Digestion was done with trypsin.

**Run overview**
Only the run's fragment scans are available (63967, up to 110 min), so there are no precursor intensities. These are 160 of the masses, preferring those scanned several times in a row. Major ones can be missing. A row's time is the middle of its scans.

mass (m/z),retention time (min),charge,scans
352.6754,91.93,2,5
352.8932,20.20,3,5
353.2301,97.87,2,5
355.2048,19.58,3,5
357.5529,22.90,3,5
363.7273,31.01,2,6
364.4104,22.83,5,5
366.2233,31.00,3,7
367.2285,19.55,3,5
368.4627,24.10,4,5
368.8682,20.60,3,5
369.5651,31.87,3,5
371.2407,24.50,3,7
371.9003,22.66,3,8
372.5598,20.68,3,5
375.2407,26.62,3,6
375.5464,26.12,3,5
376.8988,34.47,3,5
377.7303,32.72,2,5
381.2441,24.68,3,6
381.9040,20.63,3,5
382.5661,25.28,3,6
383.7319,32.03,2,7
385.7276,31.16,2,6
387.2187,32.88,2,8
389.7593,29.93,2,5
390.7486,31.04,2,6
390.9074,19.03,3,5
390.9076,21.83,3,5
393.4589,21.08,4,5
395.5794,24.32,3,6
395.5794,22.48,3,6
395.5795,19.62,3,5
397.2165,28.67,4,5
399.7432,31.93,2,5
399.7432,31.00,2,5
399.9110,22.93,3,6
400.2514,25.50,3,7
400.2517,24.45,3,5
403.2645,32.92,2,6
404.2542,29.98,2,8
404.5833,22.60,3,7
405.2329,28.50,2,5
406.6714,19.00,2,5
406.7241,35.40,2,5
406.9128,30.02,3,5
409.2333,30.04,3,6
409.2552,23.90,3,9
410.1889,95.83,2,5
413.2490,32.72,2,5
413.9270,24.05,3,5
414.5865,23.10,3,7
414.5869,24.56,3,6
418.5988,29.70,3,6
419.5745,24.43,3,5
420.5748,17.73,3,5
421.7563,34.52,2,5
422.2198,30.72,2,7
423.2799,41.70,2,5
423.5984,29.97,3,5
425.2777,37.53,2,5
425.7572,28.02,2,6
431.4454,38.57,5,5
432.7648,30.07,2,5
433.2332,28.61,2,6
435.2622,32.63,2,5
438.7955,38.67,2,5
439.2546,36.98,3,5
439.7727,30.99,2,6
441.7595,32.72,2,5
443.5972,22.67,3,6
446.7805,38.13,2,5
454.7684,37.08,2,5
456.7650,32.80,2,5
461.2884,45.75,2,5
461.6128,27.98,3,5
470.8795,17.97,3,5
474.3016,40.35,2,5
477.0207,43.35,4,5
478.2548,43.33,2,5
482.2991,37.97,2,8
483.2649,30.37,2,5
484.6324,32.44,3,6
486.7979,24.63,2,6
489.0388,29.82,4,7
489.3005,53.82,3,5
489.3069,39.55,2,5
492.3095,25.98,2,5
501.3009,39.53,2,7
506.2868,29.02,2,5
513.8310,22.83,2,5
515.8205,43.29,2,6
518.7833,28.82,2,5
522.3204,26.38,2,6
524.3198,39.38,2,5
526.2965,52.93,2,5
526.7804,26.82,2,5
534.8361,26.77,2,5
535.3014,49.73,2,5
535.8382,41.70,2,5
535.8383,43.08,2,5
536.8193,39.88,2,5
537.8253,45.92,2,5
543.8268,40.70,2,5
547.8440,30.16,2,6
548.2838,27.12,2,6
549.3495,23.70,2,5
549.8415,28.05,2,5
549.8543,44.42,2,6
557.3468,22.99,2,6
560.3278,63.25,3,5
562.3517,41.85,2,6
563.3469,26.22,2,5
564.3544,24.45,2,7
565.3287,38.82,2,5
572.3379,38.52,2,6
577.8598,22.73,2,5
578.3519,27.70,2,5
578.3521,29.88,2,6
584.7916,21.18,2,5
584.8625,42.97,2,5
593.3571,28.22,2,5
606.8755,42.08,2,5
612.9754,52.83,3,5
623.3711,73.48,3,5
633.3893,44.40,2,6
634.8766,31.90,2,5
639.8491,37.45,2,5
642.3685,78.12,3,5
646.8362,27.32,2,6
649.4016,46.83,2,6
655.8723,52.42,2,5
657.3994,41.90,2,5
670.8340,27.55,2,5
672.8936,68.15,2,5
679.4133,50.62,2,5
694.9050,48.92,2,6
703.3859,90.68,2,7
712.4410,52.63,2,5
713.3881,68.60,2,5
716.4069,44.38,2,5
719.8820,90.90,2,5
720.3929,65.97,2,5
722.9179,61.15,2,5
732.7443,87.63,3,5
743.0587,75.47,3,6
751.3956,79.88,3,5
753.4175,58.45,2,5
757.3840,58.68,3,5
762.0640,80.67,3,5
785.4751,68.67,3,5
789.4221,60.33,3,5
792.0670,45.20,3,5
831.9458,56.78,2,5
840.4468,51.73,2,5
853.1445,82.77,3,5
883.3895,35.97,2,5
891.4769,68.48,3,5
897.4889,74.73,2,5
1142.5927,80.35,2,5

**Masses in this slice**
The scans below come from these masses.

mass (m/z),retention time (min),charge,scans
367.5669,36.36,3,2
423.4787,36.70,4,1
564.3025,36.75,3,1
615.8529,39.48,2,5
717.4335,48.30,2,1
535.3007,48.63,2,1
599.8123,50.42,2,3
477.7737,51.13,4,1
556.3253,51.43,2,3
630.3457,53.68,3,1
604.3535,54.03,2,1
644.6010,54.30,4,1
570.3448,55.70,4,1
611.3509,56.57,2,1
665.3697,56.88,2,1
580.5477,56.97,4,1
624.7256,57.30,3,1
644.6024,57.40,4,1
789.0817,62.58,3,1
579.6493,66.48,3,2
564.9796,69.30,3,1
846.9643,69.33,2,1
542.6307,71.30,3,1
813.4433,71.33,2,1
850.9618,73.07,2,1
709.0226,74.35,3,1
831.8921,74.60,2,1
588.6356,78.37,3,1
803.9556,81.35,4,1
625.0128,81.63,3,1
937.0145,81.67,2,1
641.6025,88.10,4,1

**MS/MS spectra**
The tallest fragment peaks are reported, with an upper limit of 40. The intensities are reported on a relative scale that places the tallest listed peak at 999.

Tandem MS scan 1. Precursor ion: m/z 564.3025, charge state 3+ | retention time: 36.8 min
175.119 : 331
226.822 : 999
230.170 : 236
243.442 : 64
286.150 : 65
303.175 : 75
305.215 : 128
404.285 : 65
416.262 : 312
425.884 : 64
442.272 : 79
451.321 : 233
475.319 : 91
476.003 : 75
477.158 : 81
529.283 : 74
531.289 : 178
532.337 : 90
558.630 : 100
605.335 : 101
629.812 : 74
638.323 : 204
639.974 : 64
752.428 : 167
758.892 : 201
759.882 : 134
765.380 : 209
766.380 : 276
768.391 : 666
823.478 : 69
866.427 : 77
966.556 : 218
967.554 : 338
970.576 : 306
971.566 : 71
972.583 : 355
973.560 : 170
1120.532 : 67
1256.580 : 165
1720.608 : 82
Proposed peptide: [TMTpro]-LGYGGHRDDLQR
Probability correct: 99%
Peak labels: 175.119 is y1; 416.262 is y3; 638.323 is b9 2+; 758.892 is b11 2+; 531.289 is y4; 752.428 is b5; 1256.580 is y11-NH3; 305.215 is intact tag; 558.630 is prec-NH3 3+; 475.319 is b2; 303.175 is y2; 629.812 is b9-NH3 2+; 286.150 is y2-NH3

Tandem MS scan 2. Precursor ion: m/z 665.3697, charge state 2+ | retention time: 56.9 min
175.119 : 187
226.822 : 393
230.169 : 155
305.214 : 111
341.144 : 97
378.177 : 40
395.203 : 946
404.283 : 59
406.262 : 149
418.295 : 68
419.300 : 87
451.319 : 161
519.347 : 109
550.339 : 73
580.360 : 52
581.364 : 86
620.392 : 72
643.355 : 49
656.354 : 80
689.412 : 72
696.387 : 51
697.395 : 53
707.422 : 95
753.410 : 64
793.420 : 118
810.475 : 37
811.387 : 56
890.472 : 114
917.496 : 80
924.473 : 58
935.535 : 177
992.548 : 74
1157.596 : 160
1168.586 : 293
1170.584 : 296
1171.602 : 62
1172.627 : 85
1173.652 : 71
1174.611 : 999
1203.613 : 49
Proposed peptide: [TMTpro]-TITSLDGYR
Probability correct: 99%
Peak labels: 395.203 is y3; 175.119 is y1; 935.535 is b6; 406.262 is b1; 305.214 is intact tag; 519.347 is b2; 707.422 is b4; 656.354 is prec-H2O 2+; 992.548 is b7; 620.392 is b3; 689.412 is b4-H2O; 924.473 is y8; 811.387 is y7; 378.177 is y3-NH3

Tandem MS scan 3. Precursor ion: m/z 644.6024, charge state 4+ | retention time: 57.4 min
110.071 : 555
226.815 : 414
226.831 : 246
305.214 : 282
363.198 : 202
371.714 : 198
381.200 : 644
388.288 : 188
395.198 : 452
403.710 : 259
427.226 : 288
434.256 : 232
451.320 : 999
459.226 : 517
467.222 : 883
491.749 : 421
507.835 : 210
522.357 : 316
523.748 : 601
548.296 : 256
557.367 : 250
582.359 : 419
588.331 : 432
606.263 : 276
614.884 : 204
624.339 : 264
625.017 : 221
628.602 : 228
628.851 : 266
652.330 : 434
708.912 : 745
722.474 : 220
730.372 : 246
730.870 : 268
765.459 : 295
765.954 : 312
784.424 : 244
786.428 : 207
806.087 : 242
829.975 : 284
Proposed peptide: [TMTpro]-EM[Oxidation]AHQELGMDVMK[TMTpro]K[TMTpro]
Probability correct: 98%
Peak labels: 451.320 is y1; 708.912 is y7 2+; 523.748 is b6 2+; 110.071 is immonium H; 459.226 is b5 2+; 395.198 is b4 2+; 652.330 is b3; 588.331 is b3-CH4SO; 765.954 is y8 2+ isotope; 765.459 is y8 2+; 829.975 is y9 2+; 305.214 is intact tag; 628.851 is prec-CH4SO 4+ isotope; 624.339 is a3; 557.367 is y4 2+; 434.256 is b1; 628.602 is prec-CH4SO 4+; 507.835 is y3 2+; 614.884 is y5 2+

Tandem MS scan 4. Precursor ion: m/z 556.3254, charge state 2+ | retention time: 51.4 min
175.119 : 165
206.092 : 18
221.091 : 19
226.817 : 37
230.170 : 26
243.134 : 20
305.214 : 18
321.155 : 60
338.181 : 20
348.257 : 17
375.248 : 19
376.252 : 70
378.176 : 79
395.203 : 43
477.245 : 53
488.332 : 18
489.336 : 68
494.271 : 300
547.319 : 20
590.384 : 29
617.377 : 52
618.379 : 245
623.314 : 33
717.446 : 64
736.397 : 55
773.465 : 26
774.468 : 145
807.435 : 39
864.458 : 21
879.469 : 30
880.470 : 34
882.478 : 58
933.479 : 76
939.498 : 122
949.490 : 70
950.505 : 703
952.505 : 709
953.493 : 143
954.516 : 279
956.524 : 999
Proposed peptide: [TMTpro]-ALEVGYR
Probability correct: 99%
Peak labels: 494.271 is y4; 618.379 is b3; 175.119 is y1; 774.468 is b5; 378.176 is y3-NH3; 376.252 is b1; 489.336 is b2; 717.446 is b4; 321.155 is y2-NH3; 736.397 is y6; 477.245 is y4-NH3; 395.203 is y3; 623.314 is y5; 590.384 is a3; 547.319 is prec-H2O 2+; 338.181 is y2; 305.214 is intact tag; 348.257 is a1

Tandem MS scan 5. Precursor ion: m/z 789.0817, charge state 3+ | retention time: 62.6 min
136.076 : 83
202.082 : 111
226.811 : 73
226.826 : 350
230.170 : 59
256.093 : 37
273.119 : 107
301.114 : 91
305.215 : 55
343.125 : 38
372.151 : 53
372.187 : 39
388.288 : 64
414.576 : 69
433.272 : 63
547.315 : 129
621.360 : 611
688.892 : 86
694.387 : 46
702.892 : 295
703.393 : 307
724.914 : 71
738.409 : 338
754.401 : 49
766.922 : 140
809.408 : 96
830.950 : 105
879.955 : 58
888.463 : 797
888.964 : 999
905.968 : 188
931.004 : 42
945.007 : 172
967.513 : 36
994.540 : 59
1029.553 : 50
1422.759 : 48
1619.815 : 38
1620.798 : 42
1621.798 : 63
Proposed peptide: [TMTpro]-GANFDK[TMTpro]YAGQDIVSNAS
Probability correct: 99%
Peak labels: 888.964 is b11 2+ isotope; 888.463 is b11 2+; 621.360 is b6 2+; 738.409 is b8 2+; 703.393 is b7 2+ isotope; 702.892 is b7 2+; 945.007 is b12 2+; 766.922 is b9 2+; 547.315 is b3; 202.082 is internal SN; 273.119 is y3-H2O; 830.950 is b10 2+; 809.408 is b5; 301.114 is internal GQD; 136.076 is immonium Y; 433.272 is b2; 994.540 is b13 2+; 879.955 is b11-NH3 2+; 305.215 is intact tag; 372.151 is internal AGQD; 694.387 is b4; 372.187 is internal VSNA

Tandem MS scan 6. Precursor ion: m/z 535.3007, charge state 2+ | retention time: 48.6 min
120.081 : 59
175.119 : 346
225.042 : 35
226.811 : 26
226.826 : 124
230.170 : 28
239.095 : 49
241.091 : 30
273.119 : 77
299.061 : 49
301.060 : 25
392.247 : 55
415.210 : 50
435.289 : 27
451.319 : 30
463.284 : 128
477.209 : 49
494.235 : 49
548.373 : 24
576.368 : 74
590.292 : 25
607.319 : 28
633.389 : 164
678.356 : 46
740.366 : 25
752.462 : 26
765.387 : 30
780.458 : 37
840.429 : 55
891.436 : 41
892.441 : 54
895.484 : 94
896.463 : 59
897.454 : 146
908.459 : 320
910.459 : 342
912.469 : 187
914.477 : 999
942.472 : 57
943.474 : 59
Proposed peptide: [TMTpro]-SAIGFDR
Probability correct: 99%
Peak labels: 175.119 is y1; 633.389 is b4; 463.284 is b2; 895.484 is b6; 273.119 is y2-NH3; 576.368 is b3; 120.081 is immonium F; 392.247 is b1; 477.209 is y4-NH3; 494.235 is y4; 678.356 is y6; 780.458 is b5; 607.319 is y5; 435.289 is a2; 752.462 is a5; 590.292 is y5-NH3; 548.373 is a3

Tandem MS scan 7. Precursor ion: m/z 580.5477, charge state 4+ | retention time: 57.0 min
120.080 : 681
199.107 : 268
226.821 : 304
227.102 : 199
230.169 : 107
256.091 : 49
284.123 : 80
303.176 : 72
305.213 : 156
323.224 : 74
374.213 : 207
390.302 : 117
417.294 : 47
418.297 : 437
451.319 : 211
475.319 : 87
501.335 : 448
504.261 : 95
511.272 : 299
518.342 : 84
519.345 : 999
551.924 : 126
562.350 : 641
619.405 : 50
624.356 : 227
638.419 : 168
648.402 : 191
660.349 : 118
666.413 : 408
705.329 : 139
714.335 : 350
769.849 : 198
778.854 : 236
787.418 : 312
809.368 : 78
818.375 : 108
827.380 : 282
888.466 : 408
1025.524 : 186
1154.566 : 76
Proposed peptide: [TMTpro]-ITFPEGSEEHTYLHAQR
Probability correct: 99%
Peak labels: 519.345 is b2; 120.080 is immonium F; 501.335 is b2-H2O; 418.297 is b1; 666.413 is b3; 888.466 is y7; 714.335 is y12 2+; 787.418 is y6; 511.272 is y4; 827.380 is y14 2+; 199.107 is internal PE-CO; 778.854 is y13 2+; 624.356 is y5; 374.213 is y3; 227.102 is internal PE; 769.849 is y13-H2O 2+; 648.402 is b3-H2O; 1025.524 is y8; 638.419 is a3; 305.213 is intact tag; 705.329 is y12-H2O 2+; 551.924 is y14 3+; 390.302 is a1; 818.375 is y14-H2O 2+; 504.261 is y8-H2O 2+; 284.123 is internal PEG; 1154.566 is y9; 303.176 is y2

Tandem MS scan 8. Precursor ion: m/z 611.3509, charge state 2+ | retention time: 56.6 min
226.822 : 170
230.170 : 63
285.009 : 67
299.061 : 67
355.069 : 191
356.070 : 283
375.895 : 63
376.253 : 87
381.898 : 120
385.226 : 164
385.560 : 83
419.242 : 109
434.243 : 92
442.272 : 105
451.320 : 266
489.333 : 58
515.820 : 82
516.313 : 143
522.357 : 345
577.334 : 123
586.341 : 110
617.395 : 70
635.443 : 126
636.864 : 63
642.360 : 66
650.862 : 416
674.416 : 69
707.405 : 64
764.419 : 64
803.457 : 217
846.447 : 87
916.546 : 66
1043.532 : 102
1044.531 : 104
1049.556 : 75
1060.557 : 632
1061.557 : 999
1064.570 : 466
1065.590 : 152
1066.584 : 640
Proposed peptide: [TMTpro]-ALQGELMR
Probability correct: 90%
Peak labels: 803.457 is b5; 419.242 is y3; 376.253 is b1; 846.447 is y7; 617.395 is b3; 674.416 is b4; 916.546 is b6; 489.333 is b2

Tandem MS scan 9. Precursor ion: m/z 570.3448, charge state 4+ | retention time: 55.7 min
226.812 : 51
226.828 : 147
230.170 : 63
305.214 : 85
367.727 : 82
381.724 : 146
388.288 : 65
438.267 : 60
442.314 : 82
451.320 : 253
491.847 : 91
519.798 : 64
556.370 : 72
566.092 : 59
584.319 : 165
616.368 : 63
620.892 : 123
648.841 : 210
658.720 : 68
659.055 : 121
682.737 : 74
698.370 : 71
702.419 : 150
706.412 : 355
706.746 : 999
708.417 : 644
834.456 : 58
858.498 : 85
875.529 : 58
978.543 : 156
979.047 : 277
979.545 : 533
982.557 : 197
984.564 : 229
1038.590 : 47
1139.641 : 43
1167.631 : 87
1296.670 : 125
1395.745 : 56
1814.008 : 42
Proposed peptide: [TMTpro]-RATEIYEEVK[TMTpro]K[TMTpro]
Probability correct: 99%
Peak labels: 451.320 is y1; 648.841 is b8 2+; 584.319 is b7 2+; 702.419 is y6 2+; 381.724 is b4 2+; 1296.670 is b8; 620.892 is y5 2+; 491.847 is y3 2+; 1167.631 is b7; 305.214 is intact tag; 858.498 is b5-NH3; 442.314 is y2 2+; 556.370 is y4 2+; 698.370 is b9 2+; 519.798 is b6 2+; 616.368 is b3-NH3; 438.267 is b5 2+; 566.092 is prec-NH3 4+; 875.529 is b5; 1395.745 is b9; 1038.590 is b6; 1139.641 is a7

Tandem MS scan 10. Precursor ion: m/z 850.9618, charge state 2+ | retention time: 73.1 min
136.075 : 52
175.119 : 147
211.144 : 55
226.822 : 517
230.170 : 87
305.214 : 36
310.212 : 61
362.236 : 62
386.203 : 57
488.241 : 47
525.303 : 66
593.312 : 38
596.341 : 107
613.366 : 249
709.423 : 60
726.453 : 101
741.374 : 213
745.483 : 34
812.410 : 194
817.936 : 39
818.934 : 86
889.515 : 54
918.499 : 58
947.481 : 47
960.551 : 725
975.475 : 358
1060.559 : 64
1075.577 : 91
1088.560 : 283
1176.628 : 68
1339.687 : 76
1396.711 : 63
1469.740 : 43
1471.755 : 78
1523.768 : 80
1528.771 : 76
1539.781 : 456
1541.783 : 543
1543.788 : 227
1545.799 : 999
Proposed peptide: [TMTpro]-GYTDAYLPIVER
Probability correct: 99%
Peak labels: 960.551 is y8; 975.475 is b6; 1088.560 is b7; 613.366 is y5; 741.374 is b4; 812.410 is b5; 175.119 is y1; 596.341 is y5-NH3; 726.453 is y6; 1075.577 is y9; 1339.687 is y11; 1176.628 is y10; 525.303 is b2; 1060.559 is a7; 362.236 is b1; 310.212 is internal PIV; 709.423 is y6-NH3; 386.203 is y3-NH3; 211.144 is internal LP; 889.515 is y7; 136.075 is immonium Y; 947.481 is a6; 305.214 is intact tag

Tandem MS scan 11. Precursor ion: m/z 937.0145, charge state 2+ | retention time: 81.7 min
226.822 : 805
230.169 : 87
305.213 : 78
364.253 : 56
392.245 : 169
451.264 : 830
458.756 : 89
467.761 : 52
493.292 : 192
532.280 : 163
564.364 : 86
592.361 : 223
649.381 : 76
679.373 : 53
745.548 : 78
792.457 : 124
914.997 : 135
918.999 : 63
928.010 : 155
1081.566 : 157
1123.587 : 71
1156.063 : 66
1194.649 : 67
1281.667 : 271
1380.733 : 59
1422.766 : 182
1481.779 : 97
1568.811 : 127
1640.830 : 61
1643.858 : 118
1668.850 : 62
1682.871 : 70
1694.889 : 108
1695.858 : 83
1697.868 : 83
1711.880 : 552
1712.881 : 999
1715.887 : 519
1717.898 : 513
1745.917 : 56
Proposed peptide: [TMTpro]-STVGTTTEIIDYLR
Probability correct: 99%
Peak labels: 451.264 is y3; 1281.667 is y11; 592.361 is b3; 493.292 is b2; 1422.766 is b11; 392.245 is b1; 1081.566 is b8; 928.010 is prec-H2O 2+; 792.457 is y6; 1481.779 is y13; 564.364 is a3; 305.213 is intact tag; 649.381 is b4; 1123.587 is y9; 1194.649 is b9; 1380.733 is y12; 364.253 is a1; 679.373 is y5

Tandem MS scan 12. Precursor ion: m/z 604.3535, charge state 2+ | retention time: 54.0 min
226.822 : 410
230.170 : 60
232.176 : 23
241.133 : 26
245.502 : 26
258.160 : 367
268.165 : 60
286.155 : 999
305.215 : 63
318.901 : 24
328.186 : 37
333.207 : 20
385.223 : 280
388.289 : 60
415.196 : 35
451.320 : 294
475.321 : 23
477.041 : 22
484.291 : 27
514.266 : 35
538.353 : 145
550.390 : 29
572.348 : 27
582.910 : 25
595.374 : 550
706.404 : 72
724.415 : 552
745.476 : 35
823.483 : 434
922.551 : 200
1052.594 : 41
Proposed peptide: VWVVEGSK[TMTpro]
Probability correct: 99%
Peak labels: 286.155 is b2; 724.415 is y4; 595.374 is y3; 823.483 is y5; 258.160 is a2; 451.320 is y1; 385.223 is b3; 922.551 is y6; 538.353 is y2; 706.404 is y4-H2O; 305.215 is intact tag; 328.186 is internal VVE; 514.266 is internal WVVE; 484.291 is b4

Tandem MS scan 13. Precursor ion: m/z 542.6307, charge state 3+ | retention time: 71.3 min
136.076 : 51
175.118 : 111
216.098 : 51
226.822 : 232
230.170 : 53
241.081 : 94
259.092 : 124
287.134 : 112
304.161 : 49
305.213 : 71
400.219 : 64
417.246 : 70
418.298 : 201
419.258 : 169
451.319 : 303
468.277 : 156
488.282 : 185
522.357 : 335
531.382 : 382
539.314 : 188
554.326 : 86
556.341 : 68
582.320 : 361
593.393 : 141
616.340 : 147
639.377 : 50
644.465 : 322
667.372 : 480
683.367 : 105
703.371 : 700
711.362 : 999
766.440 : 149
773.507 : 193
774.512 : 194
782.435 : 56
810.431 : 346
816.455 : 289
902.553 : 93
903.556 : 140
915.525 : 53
Proposed peptide: [TMTpro]-GGYEVLSQALER
Probability correct: 99%
Peak labels: 711.362 is b4; 703.371 is y6; 582.320 is b3; 810.431 is b5; 816.455 is y7; 488.282 is y4; 419.258 is b2; 616.340 is y5; 287.134 is y2-NH3; 175.118 is y1; 683.367 is a4; 554.326 is a3; 305.213 is intact tag; 417.246 is y3; 400.219 is y3-NH3; 782.435 is a5; 915.525 is y8; 136.076 is immonium Y; 216.098 is internal SQ; 304.161 is y2

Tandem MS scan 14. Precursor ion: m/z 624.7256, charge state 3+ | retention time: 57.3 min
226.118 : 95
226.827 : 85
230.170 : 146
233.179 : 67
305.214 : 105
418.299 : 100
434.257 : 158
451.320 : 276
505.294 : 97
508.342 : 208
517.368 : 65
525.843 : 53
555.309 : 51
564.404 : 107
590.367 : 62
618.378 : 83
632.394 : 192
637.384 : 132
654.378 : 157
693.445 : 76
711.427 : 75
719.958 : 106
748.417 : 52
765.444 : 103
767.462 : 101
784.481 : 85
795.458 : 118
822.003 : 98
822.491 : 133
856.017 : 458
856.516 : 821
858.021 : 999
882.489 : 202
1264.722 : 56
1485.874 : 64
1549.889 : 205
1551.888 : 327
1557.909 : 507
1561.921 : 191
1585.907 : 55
Proposed peptide: [TMTpro]-EALK[TMTpro]EEIK[TMTpro]
Probability correct: 99%
Peak labels: 451.320 is y1; 434.257 is b1; 822.491 is y4; 564.404 is y2; 719.958 is y7 2+; 305.214 is intact tag; 505.294 is b2; 618.378 is b3; 693.445 is y3; 711.427 is b7 2+; 590.367 is b5 2+; 525.843 is b4 2+

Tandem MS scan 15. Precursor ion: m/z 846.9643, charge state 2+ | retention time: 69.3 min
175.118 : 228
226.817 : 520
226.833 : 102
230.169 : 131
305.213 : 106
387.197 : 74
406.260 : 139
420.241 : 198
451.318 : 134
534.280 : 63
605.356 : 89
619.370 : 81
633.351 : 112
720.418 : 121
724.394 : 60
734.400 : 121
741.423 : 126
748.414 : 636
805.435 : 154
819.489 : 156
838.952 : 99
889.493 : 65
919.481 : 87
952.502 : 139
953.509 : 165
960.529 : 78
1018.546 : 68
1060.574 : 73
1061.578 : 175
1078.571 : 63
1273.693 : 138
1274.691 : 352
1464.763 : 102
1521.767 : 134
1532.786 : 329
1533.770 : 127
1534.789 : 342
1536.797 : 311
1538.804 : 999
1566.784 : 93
Proposed peptide: [TMTpro]-DNVTAFPLVQER
Probability correct: 99%
Peak labels: 175.118 is y1; 420.241 is b1; 953.509 is b6 isotope; 805.435 is b5; 952.502 is b6; 1273.693 is y11; 741.423 is y6; 734.400 is b4; 633.351 is b3; 305.213 is intact tag; 605.356 is a3; 1060.574 is y9; 534.280 is b2; 724.394 is y6-NH3

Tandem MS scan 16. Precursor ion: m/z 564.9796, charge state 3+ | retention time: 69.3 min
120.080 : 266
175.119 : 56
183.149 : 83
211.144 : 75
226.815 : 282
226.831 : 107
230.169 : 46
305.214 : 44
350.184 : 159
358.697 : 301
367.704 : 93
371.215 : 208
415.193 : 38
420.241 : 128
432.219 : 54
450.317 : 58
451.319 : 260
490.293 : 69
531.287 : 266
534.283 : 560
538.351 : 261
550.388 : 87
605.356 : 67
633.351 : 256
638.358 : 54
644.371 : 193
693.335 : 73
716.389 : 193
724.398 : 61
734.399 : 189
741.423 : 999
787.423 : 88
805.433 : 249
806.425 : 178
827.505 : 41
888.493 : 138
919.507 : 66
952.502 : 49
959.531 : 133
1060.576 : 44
The same neutral mass as scan 15, in a different charge state and at about the same time. The peaks in common include that scan's b2, b3, b4, b5, b6, y1, y6 and y9.
Proposed peptide: [TMTpro]-DNVTAFPLVQER
Probability correct: 99%
Peak labels: 741.423 is y6; 534.283 is b2; 120.080 is immonium F; 531.287 is y4; 633.351 is b3; 805.433 is b5; 371.215 is y6 2+; 644.371 is y5; 716.389 is b4-H2O; 734.399 is b4; 888.493 is y7; 959.531 is y8; 420.241 is b1; 787.423 is b5-H2O; 183.149 is internal PL-CO; 211.144 is internal PL; 605.356 is a3; 724.398 is y6-NH3; 175.119 is y1; 432.219 is y3; 952.502 is b6; 305.214 is intact tag; 1060.576 is y9; 415.193 is y3-NH3

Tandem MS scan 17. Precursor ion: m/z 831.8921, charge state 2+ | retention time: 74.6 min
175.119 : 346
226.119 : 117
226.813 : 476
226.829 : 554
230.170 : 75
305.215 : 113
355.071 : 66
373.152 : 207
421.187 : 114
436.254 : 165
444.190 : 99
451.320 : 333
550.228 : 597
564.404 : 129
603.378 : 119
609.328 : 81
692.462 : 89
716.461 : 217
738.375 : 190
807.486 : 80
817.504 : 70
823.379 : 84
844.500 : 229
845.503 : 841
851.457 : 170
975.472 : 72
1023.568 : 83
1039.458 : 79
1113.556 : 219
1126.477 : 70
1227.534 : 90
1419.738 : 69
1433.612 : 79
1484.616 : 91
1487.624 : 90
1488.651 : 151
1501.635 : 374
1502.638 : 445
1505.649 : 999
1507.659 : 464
Proposed peptide: [TMTpro]-MTSNIFDEMDR
Probability correct: 99%
Peak labels: 550.228 is y4; 175.119 is y1; 1113.556 is b7; 738.375 is b4; 851.457 is b5; 436.254 is b1; 1488.651 is b10; 421.187 is y3; 305.215 is intact tag; 1227.534 is y10; 823.379 is prec-NH3 2+; 1039.458 is y8; 1126.477 is y9
Looks chimeric with: [TMTpro]-INALEPQM[Oxidation]AALTDDQLK[TMTpro], 3+, precursor 832.46. Ions: 451.320 is y1; 564.404 is y2; 603.378 is b3; 692.462 is y3; 716.461 is b4; 807.486 is y4; 845.503 is b5; 1023.568 is y6

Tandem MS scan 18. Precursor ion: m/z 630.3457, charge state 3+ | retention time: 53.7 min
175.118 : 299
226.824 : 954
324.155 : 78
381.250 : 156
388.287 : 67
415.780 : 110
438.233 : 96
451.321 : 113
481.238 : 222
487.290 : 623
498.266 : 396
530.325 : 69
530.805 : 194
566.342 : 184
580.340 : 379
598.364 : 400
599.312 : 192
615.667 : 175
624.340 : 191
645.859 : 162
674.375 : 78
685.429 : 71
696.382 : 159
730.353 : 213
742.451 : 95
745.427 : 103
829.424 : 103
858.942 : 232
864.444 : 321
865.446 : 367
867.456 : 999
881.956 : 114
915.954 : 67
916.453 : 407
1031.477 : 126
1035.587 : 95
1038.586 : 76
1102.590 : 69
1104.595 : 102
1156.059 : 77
Proposed peptide: [TMTpro]-RLQGVDSVMTPPER
Probability correct: 99%
Peak labels: 487.290 is b6 2+; 916.453 is y8; 498.266 is y4; 580.340 is b8 2+; 175.118 is y1; 481.238 is y4-NH3; 730.353 is y6; 530.805 is b7 2+; 599.312 is y5; 624.340 is prec-H2O 3+; 645.859 is b9 2+; 696.382 is b10 2+; 1031.477 is y9; 829.424 is y7; 742.451 is b4-NH3; 324.155 is internal PPE; 685.429 is b3-NH3

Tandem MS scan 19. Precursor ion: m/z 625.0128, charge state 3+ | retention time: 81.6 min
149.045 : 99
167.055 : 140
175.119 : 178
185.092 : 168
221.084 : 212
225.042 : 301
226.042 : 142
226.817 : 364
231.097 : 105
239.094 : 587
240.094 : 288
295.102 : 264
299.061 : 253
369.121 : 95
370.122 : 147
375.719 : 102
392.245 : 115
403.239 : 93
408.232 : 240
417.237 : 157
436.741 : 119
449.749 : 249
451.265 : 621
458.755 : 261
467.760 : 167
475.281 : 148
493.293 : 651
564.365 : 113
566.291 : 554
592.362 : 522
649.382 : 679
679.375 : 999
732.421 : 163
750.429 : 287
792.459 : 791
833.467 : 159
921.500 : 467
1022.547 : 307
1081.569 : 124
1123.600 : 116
Same neutral mass as scan 11, at another charge and at about the same time. Shared peaks include scan 11's b2, b3, b4, b8, y3, y5, y6 and y9.
Proposed peptide: [TMTpro]-STVGTTTEIIDYLR
Probability correct: 99%
Peak labels: 679.375 is y5; 792.459 is y6; 649.382 is b4; 493.293 is b2; 451.265 is y3; 566.291 is y4; 592.362 is b3; 921.500 is y7; 1022.547 is y8; 750.429 is b5; 175.119 is y1; 732.421 is b5-H2O; 833.467 is b6-H2O; 475.281 is b2-H2O; 1081.569 is b8; 1123.600 is y9; 392.245 is b1; 564.365 is a3; 231.097 is internal TE

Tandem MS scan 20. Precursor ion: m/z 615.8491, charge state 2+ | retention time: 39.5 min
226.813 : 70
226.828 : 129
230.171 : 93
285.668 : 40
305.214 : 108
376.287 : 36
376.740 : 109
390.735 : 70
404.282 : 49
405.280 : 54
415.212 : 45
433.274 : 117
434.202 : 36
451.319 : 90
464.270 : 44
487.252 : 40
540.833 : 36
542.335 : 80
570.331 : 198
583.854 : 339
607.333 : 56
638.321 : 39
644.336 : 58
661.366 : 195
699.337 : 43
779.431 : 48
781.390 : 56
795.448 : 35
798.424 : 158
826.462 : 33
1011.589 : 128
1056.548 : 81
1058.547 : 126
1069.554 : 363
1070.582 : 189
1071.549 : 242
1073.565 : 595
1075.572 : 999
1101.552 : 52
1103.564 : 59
Proposed peptide: [TMTpro]-QHPIFER
Probability correct: 95%
Peak labels: 570.331 is b2; 661.366 is y5; 798.424 is y6; 433.274 is b1; 305.214 is intact tag; 542.335 is a2; 390.735 is b4 2+; 644.336 is y5-NH3; 607.333 is prec-NH3 2+; 781.390 is y6-NH3; 405.280 is a1; 464.270 is b5 2+; 487.252 is internal PIFE; 434.202 is y3-NH3

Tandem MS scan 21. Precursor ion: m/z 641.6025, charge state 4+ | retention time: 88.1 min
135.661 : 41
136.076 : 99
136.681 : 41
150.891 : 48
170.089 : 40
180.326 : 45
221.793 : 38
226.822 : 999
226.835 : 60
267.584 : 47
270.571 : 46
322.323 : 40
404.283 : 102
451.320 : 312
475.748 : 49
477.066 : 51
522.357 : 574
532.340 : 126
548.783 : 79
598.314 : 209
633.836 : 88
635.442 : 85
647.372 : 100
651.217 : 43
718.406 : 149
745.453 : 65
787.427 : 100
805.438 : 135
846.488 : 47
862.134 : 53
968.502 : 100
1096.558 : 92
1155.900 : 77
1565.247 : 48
Proposed peptide: [TMTpro]-VQN[Deamidated]ASYQVAAYLADEIAK[TMTpro]
Probability correct: 98%
Peak labels: 522.357 is y2; 451.320 is y1; 718.406 is b4; 805.438 is b5; 532.340 is b2; 404.283 is b1; 787.427 is b5-H2O; 647.372 is b3; 968.502 is b6; 136.076 is immonium Y; 1096.558 is b7; 635.442 is y3

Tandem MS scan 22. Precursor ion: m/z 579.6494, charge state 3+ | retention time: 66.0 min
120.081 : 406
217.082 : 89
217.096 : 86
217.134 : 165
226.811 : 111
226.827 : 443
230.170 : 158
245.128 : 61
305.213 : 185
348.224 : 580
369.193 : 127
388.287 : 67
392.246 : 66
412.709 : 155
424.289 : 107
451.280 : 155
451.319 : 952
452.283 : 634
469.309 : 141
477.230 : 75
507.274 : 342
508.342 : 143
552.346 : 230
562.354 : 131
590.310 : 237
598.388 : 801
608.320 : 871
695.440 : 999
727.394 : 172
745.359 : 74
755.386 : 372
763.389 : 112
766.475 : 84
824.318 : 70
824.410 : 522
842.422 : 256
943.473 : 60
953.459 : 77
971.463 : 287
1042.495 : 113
Proposed peptide: [TMTpro]-SDTFSEAPFK[TMTpro]
Probability correct: 99%
Peak labels: 695.440 is y3; 451.319 is y1; 608.320 is b3; 598.388 is y2; 348.224 is y3 2+; 824.410 is b5-H2O; 120.081 is immonium F; 755.386 is b4; 507.274 is b2; 971.463 is b6; 842.422 is b5; 590.310 is b3-H2O; 305.213 is intact tag; 727.394 is a4; 217.134 is internal PF-CO; 1042.495 is b7; 217.082 is internal DT; 766.475 is y4; 953.459 is b6-H2O; 392.246 is b1; 245.128 is internal PF; 943.473 is a6

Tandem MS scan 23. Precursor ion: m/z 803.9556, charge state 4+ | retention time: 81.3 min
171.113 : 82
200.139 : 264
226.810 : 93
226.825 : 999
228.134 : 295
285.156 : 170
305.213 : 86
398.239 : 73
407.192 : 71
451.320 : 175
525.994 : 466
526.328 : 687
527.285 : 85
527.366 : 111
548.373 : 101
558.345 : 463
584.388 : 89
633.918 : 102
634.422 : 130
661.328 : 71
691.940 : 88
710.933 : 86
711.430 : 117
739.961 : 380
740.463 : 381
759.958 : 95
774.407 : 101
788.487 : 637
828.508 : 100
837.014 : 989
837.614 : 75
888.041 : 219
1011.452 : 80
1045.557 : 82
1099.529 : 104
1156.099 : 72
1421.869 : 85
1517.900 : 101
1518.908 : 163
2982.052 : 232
Proposed peptide: NLGIELTDDQLNITPPPDVNGLK[TMTpro]K[TMTpro]
Probability correct: 99%
Peak labels: 837.014 is y10 2+; 526.328 is y9 3+ isotope; 788.487 is y9 2+; 525.994 is y9 3+; 558.345 is y10 3+; 740.463 is y8 2+ isotope; 739.961 is y8 2+; 228.134 is b2; 200.139 is a2; 451.320 is y1; 285.156 is b3; 634.422 is y6 2+ isotope; 527.366 is y4 2+; 1099.529 is b10; 633.918 is y6 2+; 828.508 is y10-NH3 2+; 584.388 is y5 2+; 305.213 is intact tag; 527.285 is b5; 171.113 is internal LG; 398.239 is b4; 407.192 is internal PPPD

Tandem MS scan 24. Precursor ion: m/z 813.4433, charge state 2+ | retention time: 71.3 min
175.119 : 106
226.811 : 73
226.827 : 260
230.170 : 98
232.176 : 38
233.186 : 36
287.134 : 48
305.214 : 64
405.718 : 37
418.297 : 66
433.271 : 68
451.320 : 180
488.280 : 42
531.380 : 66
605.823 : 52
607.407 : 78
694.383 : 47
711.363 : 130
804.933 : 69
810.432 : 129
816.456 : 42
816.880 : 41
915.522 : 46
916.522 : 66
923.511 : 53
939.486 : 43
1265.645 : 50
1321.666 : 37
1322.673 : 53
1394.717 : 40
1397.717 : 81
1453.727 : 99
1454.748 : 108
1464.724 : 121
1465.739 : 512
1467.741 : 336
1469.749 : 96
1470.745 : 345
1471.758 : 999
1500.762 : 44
The same neutral mass as scan 13, at another charge and at about the same time. Shared peaks include that scan's b4, b5, y1, y4, y7 and y8.
Proposed peptide: [TMTpro]-GGYEVLSQALER
Probability correct: 90%
Peak labels: 711.363 is b4; 810.432 is b5; 175.119 is y1; 804.933 is prec-NH3 2+; 305.214 is intact tag; 923.511 is b6; 287.134 is y2-NH3; 915.522 is y8; 816.456 is y7; 488.280 is y4

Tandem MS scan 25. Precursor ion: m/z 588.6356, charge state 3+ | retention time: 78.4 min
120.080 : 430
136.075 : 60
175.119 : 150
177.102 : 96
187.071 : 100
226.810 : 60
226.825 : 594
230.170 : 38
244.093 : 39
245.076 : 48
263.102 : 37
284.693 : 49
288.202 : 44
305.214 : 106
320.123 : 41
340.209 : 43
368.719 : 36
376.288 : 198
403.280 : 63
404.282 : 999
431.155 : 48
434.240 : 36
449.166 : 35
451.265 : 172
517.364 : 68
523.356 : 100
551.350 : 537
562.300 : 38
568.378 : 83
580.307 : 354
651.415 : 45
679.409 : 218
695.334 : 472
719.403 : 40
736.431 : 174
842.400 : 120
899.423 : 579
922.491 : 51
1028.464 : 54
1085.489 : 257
Proposed peptide: [TMTpro]-VFQGEGFDEYLR
Probability correct: 99%
Peak labels: 404.282 is b1; 899.423 is y7; 551.350 is b2; 695.334 is y5; 120.080 is immonium F; 580.307 is y4; 1085.489 is y9; 679.409 is b3; 376.288 is a1; 736.431 is b4; 451.265 is y3; 175.119 is y1; 842.400 is y6; 305.214 is intact tag; 523.356 is a2; 187.071 is internal GE; 136.075 is immonium Y; 1028.464 is y8; 922.491 is b6; 245.076 is internal DE; 651.415 is a3; 288.202 is y2; 320.123 is internal GFD; 719.403 is b4-NH3; 244.093 is internal GEG; 562.300 is y4-H2O; 263.102 is internal FD; 434.240 is y3-NH3; 449.166 is internal EGFD

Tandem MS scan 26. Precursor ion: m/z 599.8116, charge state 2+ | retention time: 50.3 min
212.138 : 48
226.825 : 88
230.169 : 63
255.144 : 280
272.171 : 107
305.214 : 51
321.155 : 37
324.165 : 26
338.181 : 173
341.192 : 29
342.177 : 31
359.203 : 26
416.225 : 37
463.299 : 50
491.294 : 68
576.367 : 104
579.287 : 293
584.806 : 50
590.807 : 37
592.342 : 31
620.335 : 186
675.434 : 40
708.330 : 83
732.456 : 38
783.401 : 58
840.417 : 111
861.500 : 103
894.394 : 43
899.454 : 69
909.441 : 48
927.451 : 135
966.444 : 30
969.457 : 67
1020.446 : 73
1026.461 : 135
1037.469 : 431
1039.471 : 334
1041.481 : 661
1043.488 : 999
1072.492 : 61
Proposed peptide: [TMTpro]-WEYGSPR
Probability correct: 99%
Peak labels: 579.287 is y5; 255.144 is y2-NH3; 620.335 is b2; 927.451 is b5; 840.417 is b4; 272.171 is y2; 708.330 is y6; 899.454 is a5; 491.294 is b1; 783.401 is b3; 305.214 is intact tag; 463.299 is a1; 909.441 is b5-H2O; 590.807 is prec-H2O 2+; 416.225 is y4; 592.342 is a2; 342.177 is y3-NH3; 341.192 is y3-H2O; 359.203 is y3

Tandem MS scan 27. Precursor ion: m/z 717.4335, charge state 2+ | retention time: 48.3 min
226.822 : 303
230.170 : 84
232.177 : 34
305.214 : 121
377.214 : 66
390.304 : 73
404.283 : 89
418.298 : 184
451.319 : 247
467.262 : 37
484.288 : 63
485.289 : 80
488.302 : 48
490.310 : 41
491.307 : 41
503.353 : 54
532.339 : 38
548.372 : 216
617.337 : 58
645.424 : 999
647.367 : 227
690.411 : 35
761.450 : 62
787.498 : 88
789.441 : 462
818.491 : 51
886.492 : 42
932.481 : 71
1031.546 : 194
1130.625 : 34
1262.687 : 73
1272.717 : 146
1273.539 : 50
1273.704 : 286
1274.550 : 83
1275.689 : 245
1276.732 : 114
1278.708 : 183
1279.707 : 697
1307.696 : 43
Proposed peptide: [TMTpro]-INDAAPPK[TMTpro]
Probability correct: 99%
Peak labels: 645.424 is y3; 789.441 is b5; 451.319 is y1; 647.367 is b3; 548.372 is y2; 418.298 is b1; 305.214 is intact tag; 787.498 is y5; 390.304 is a1; 761.450 is a5; 886.492 is b6; 532.339 is b2
Looks chimeric with: [TMTpro]-VVSVETAQAAR, 2+, precursor 717.91. Ions: 503.353 is b2; 617.337 is y6; 818.491 is b5; 932.481 is y9; 1031.546 is y10

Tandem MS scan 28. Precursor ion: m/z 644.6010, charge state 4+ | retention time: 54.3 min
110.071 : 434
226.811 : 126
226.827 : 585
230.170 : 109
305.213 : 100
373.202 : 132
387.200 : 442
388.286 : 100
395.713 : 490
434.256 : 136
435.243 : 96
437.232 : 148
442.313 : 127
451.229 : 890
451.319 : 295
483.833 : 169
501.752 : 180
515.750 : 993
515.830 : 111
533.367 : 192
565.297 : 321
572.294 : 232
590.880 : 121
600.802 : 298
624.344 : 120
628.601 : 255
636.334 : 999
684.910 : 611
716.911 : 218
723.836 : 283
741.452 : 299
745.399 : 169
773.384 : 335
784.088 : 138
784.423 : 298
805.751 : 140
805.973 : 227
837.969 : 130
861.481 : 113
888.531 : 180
Proposed peptide: [TMTpro]-EMAHQELGMDVM[Oxidation]K[TMTpro]K[TMTpro]
Probability correct: 98%
Peak labels: 636.334 is b3; 515.750 is b6 2+; 451.229 is b5 2+; 684.910 is y7-CH4SO 2+; 387.200 is b4 2+; 110.071 is immonium H; 565.297 is b2; 600.802 is b8 2+; 451.319 is y1; 723.836 is b10 2+; 628.601 is prec-CH4SO 4+; 572.294 is b7 2+; 805.973 is y9-CH4SO 2+; 716.911 is y7 2+; 483.833 is y3-CH4SO 2+; 434.256 is b1; 837.969 is y9 2+; 442.313 is y2 2+; 515.830 is y3 2+; 305.213 is intact tag

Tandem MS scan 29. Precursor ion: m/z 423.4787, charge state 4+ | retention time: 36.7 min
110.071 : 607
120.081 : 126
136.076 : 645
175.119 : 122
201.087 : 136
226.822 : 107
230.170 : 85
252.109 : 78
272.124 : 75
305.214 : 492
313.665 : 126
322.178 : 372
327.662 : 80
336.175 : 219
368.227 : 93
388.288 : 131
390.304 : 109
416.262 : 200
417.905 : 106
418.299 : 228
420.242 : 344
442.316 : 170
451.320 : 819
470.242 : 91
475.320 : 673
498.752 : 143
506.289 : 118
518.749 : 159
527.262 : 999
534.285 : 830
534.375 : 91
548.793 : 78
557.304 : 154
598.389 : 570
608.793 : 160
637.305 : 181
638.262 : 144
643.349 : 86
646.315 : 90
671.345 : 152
Same neutral mass as scan 1, in a different charge state and at about the same time. The peaks in common include that scan's b2, y1 and y3.
Proposed peptide: [TMTpro]-LGYGGHRDDLQR
Probability correct: 99%
Peak labels: 527.262 is y9 2+; 475.320 is b2; 136.076 is immonium Y; 110.071 is immonium H; 305.214 is intact tag; 418.299 is b1; 416.262 is y3; 637.305 is y11 2+; 608.793 is y10 2+; 518.749 is y9-NH3 2+; 498.752 is y8 2+; 175.119 is y1; 390.304 is a1; 470.242 is y7 2+; 646.315 is y5; 252.109 is internal GGH

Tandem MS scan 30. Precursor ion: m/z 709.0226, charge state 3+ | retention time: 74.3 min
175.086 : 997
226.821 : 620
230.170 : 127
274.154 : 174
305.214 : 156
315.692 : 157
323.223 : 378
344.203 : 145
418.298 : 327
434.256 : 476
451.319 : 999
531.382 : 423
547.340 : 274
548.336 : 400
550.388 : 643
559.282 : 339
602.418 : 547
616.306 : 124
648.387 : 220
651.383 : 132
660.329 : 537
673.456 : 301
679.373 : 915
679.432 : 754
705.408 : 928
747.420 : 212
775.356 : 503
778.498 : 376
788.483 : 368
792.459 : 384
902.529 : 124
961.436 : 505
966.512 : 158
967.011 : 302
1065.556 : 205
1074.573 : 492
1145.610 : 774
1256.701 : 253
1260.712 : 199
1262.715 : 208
Proposed peptide: [TMTpro]-VSGMIESGVWDTPESAR
Probability correct: 99%
Peak labels: 679.373 is b4; 660.329 is y6; 961.436 is y8; 775.356 is y7; 548.336 is b3; 792.459 is b5; 559.282 is y5; 1065.556 is b8; 305.214 is intact tag; 651.383 is a4

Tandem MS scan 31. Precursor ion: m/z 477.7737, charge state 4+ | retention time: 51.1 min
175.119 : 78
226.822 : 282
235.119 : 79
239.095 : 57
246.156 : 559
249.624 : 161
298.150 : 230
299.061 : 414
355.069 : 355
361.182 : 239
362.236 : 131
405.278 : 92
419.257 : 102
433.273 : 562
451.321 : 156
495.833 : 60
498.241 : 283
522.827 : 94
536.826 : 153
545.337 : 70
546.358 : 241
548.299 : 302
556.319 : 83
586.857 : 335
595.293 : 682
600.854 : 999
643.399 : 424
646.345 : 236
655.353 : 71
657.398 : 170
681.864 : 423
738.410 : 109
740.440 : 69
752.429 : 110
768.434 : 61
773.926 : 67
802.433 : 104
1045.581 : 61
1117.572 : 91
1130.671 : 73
Proposed peptide: [TMTpro]-GAIAGLREQIPHDAR
Probability correct: 99%
Peak labels: 600.854 is b9 2+; 595.293 is y5; 433.273 is b2; 246.156 is y2; 681.864 is y12 2+; 498.241 is y4; 546.358 is b3; 361.182 is y3; 646.345 is y11 2+; 298.150 is y5 2+; 657.398 is b10 2+; 249.624 is y4 2+; 536.826 is b8 2+; 362.236 is b1; 738.410 is y13 2+; 405.278 is a2; 235.119 is internal PH; 175.119 is y1; 773.926 is y14 2+

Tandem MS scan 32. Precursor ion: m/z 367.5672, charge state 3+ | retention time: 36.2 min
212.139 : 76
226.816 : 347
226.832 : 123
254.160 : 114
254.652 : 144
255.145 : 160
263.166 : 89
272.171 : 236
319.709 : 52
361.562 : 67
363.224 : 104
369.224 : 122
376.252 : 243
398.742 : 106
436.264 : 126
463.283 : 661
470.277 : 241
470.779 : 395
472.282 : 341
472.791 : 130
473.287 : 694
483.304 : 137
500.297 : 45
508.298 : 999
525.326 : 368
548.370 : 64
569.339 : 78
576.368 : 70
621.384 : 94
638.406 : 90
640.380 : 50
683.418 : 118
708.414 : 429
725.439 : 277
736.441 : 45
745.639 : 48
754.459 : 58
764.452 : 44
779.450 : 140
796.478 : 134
Proposed peptide: [TMTpro]-ASLPRPR
Probability correct: 95%
Peak labels: 508.298 is y4-NH3; 463.283 is b2; 708.414 is y6-NH3; 525.326 is y4; 725.439 is y6; 376.252 is b1; 272.171 is y2; 255.145 is y2-NH3; 254.652 is y4-NH3 2+; 254.160 is y2-H2O; 363.224 is y6 2+; 621.384 is y5-NH3; 638.406 is y5; 263.166 is y4 2+; 576.368 is b3; 361.562 is prec-H2O 3+; 548.370 is a3; 319.709 is y5 2+

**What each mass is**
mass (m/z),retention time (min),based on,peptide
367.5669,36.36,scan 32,[TMTpro]-ASLPRPR
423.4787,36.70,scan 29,[TMTpro]-LGYGGHRDDLQR
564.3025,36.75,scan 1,[TMTpro]-LGYGGHRDDLQR
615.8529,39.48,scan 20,[TMTpro]-QHPIFER
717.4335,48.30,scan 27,[TMTpro]-INDAAPPK[TMTpro]
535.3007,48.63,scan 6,[TMTpro]-SAIGFDR
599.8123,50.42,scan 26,[TMTpro]-WEYGSPR
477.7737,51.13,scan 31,[TMTpro]-GAIAGLREQIPHDAR
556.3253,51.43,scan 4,[TMTpro]-ALEVGYR
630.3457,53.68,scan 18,[TMTpro]-RLQGVDSVMTPPER
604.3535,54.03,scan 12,VWVVEGSK[TMTpro]
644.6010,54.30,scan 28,[TMTpro]-EMAHQELGMDVM[Oxidation]K[TMTpro]K[TMTpro]
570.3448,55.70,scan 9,[TMTpro]-RATEIYEEVK[TMTpro]K[TMTpro]
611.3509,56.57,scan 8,[TMTpro]-ALQGELMR
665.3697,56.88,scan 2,[TMTpro]-TITSLDGYR
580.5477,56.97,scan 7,[TMTpro]-ITFPEGSEEHTYLHAQR
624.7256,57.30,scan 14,[TMTpro]-EALK[TMTpro]EEIK[TMTpro]
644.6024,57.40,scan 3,[TMTpro]-EM[Oxidation]AHQELGMDVMK[TMTpro]K[TMTpro]
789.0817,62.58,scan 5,[TMTpro]-GANFDK[TMTpro]YAGQDIVSNAS
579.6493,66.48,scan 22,[TMTpro]-SDTFSEAPFK[TMTpro]
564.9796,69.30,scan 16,[TMTpro]-DNVTAFPLVQER
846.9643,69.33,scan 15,[TMTpro]-DNVTAFPLVQER
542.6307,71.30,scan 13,[TMTpro]-GGYEVLSQALER
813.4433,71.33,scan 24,[TMTpro]-GGYEVLSQALER
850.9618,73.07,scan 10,[TMTpro]-GYTDAYLPIVER
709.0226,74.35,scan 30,[TMTpro]-VSGMIESGVWDTPESAR
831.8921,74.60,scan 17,[TMTpro]-MTSNIFDEMDR
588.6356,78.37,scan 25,[TMTpro]-VFQGEGFDEYLR
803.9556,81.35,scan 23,NLGIELTDDQLNITPPPDVNGLK[TMTpro]K[TMTpro]
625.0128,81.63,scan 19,[TMTpro]-STVGTTTEIIDYLR
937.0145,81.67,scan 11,[TMTpro]-STVGTTTEIIDYLR
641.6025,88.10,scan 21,[TMTpro]-VQN[Deamidated]ASYQVAAYLADEIAK[TMTpro]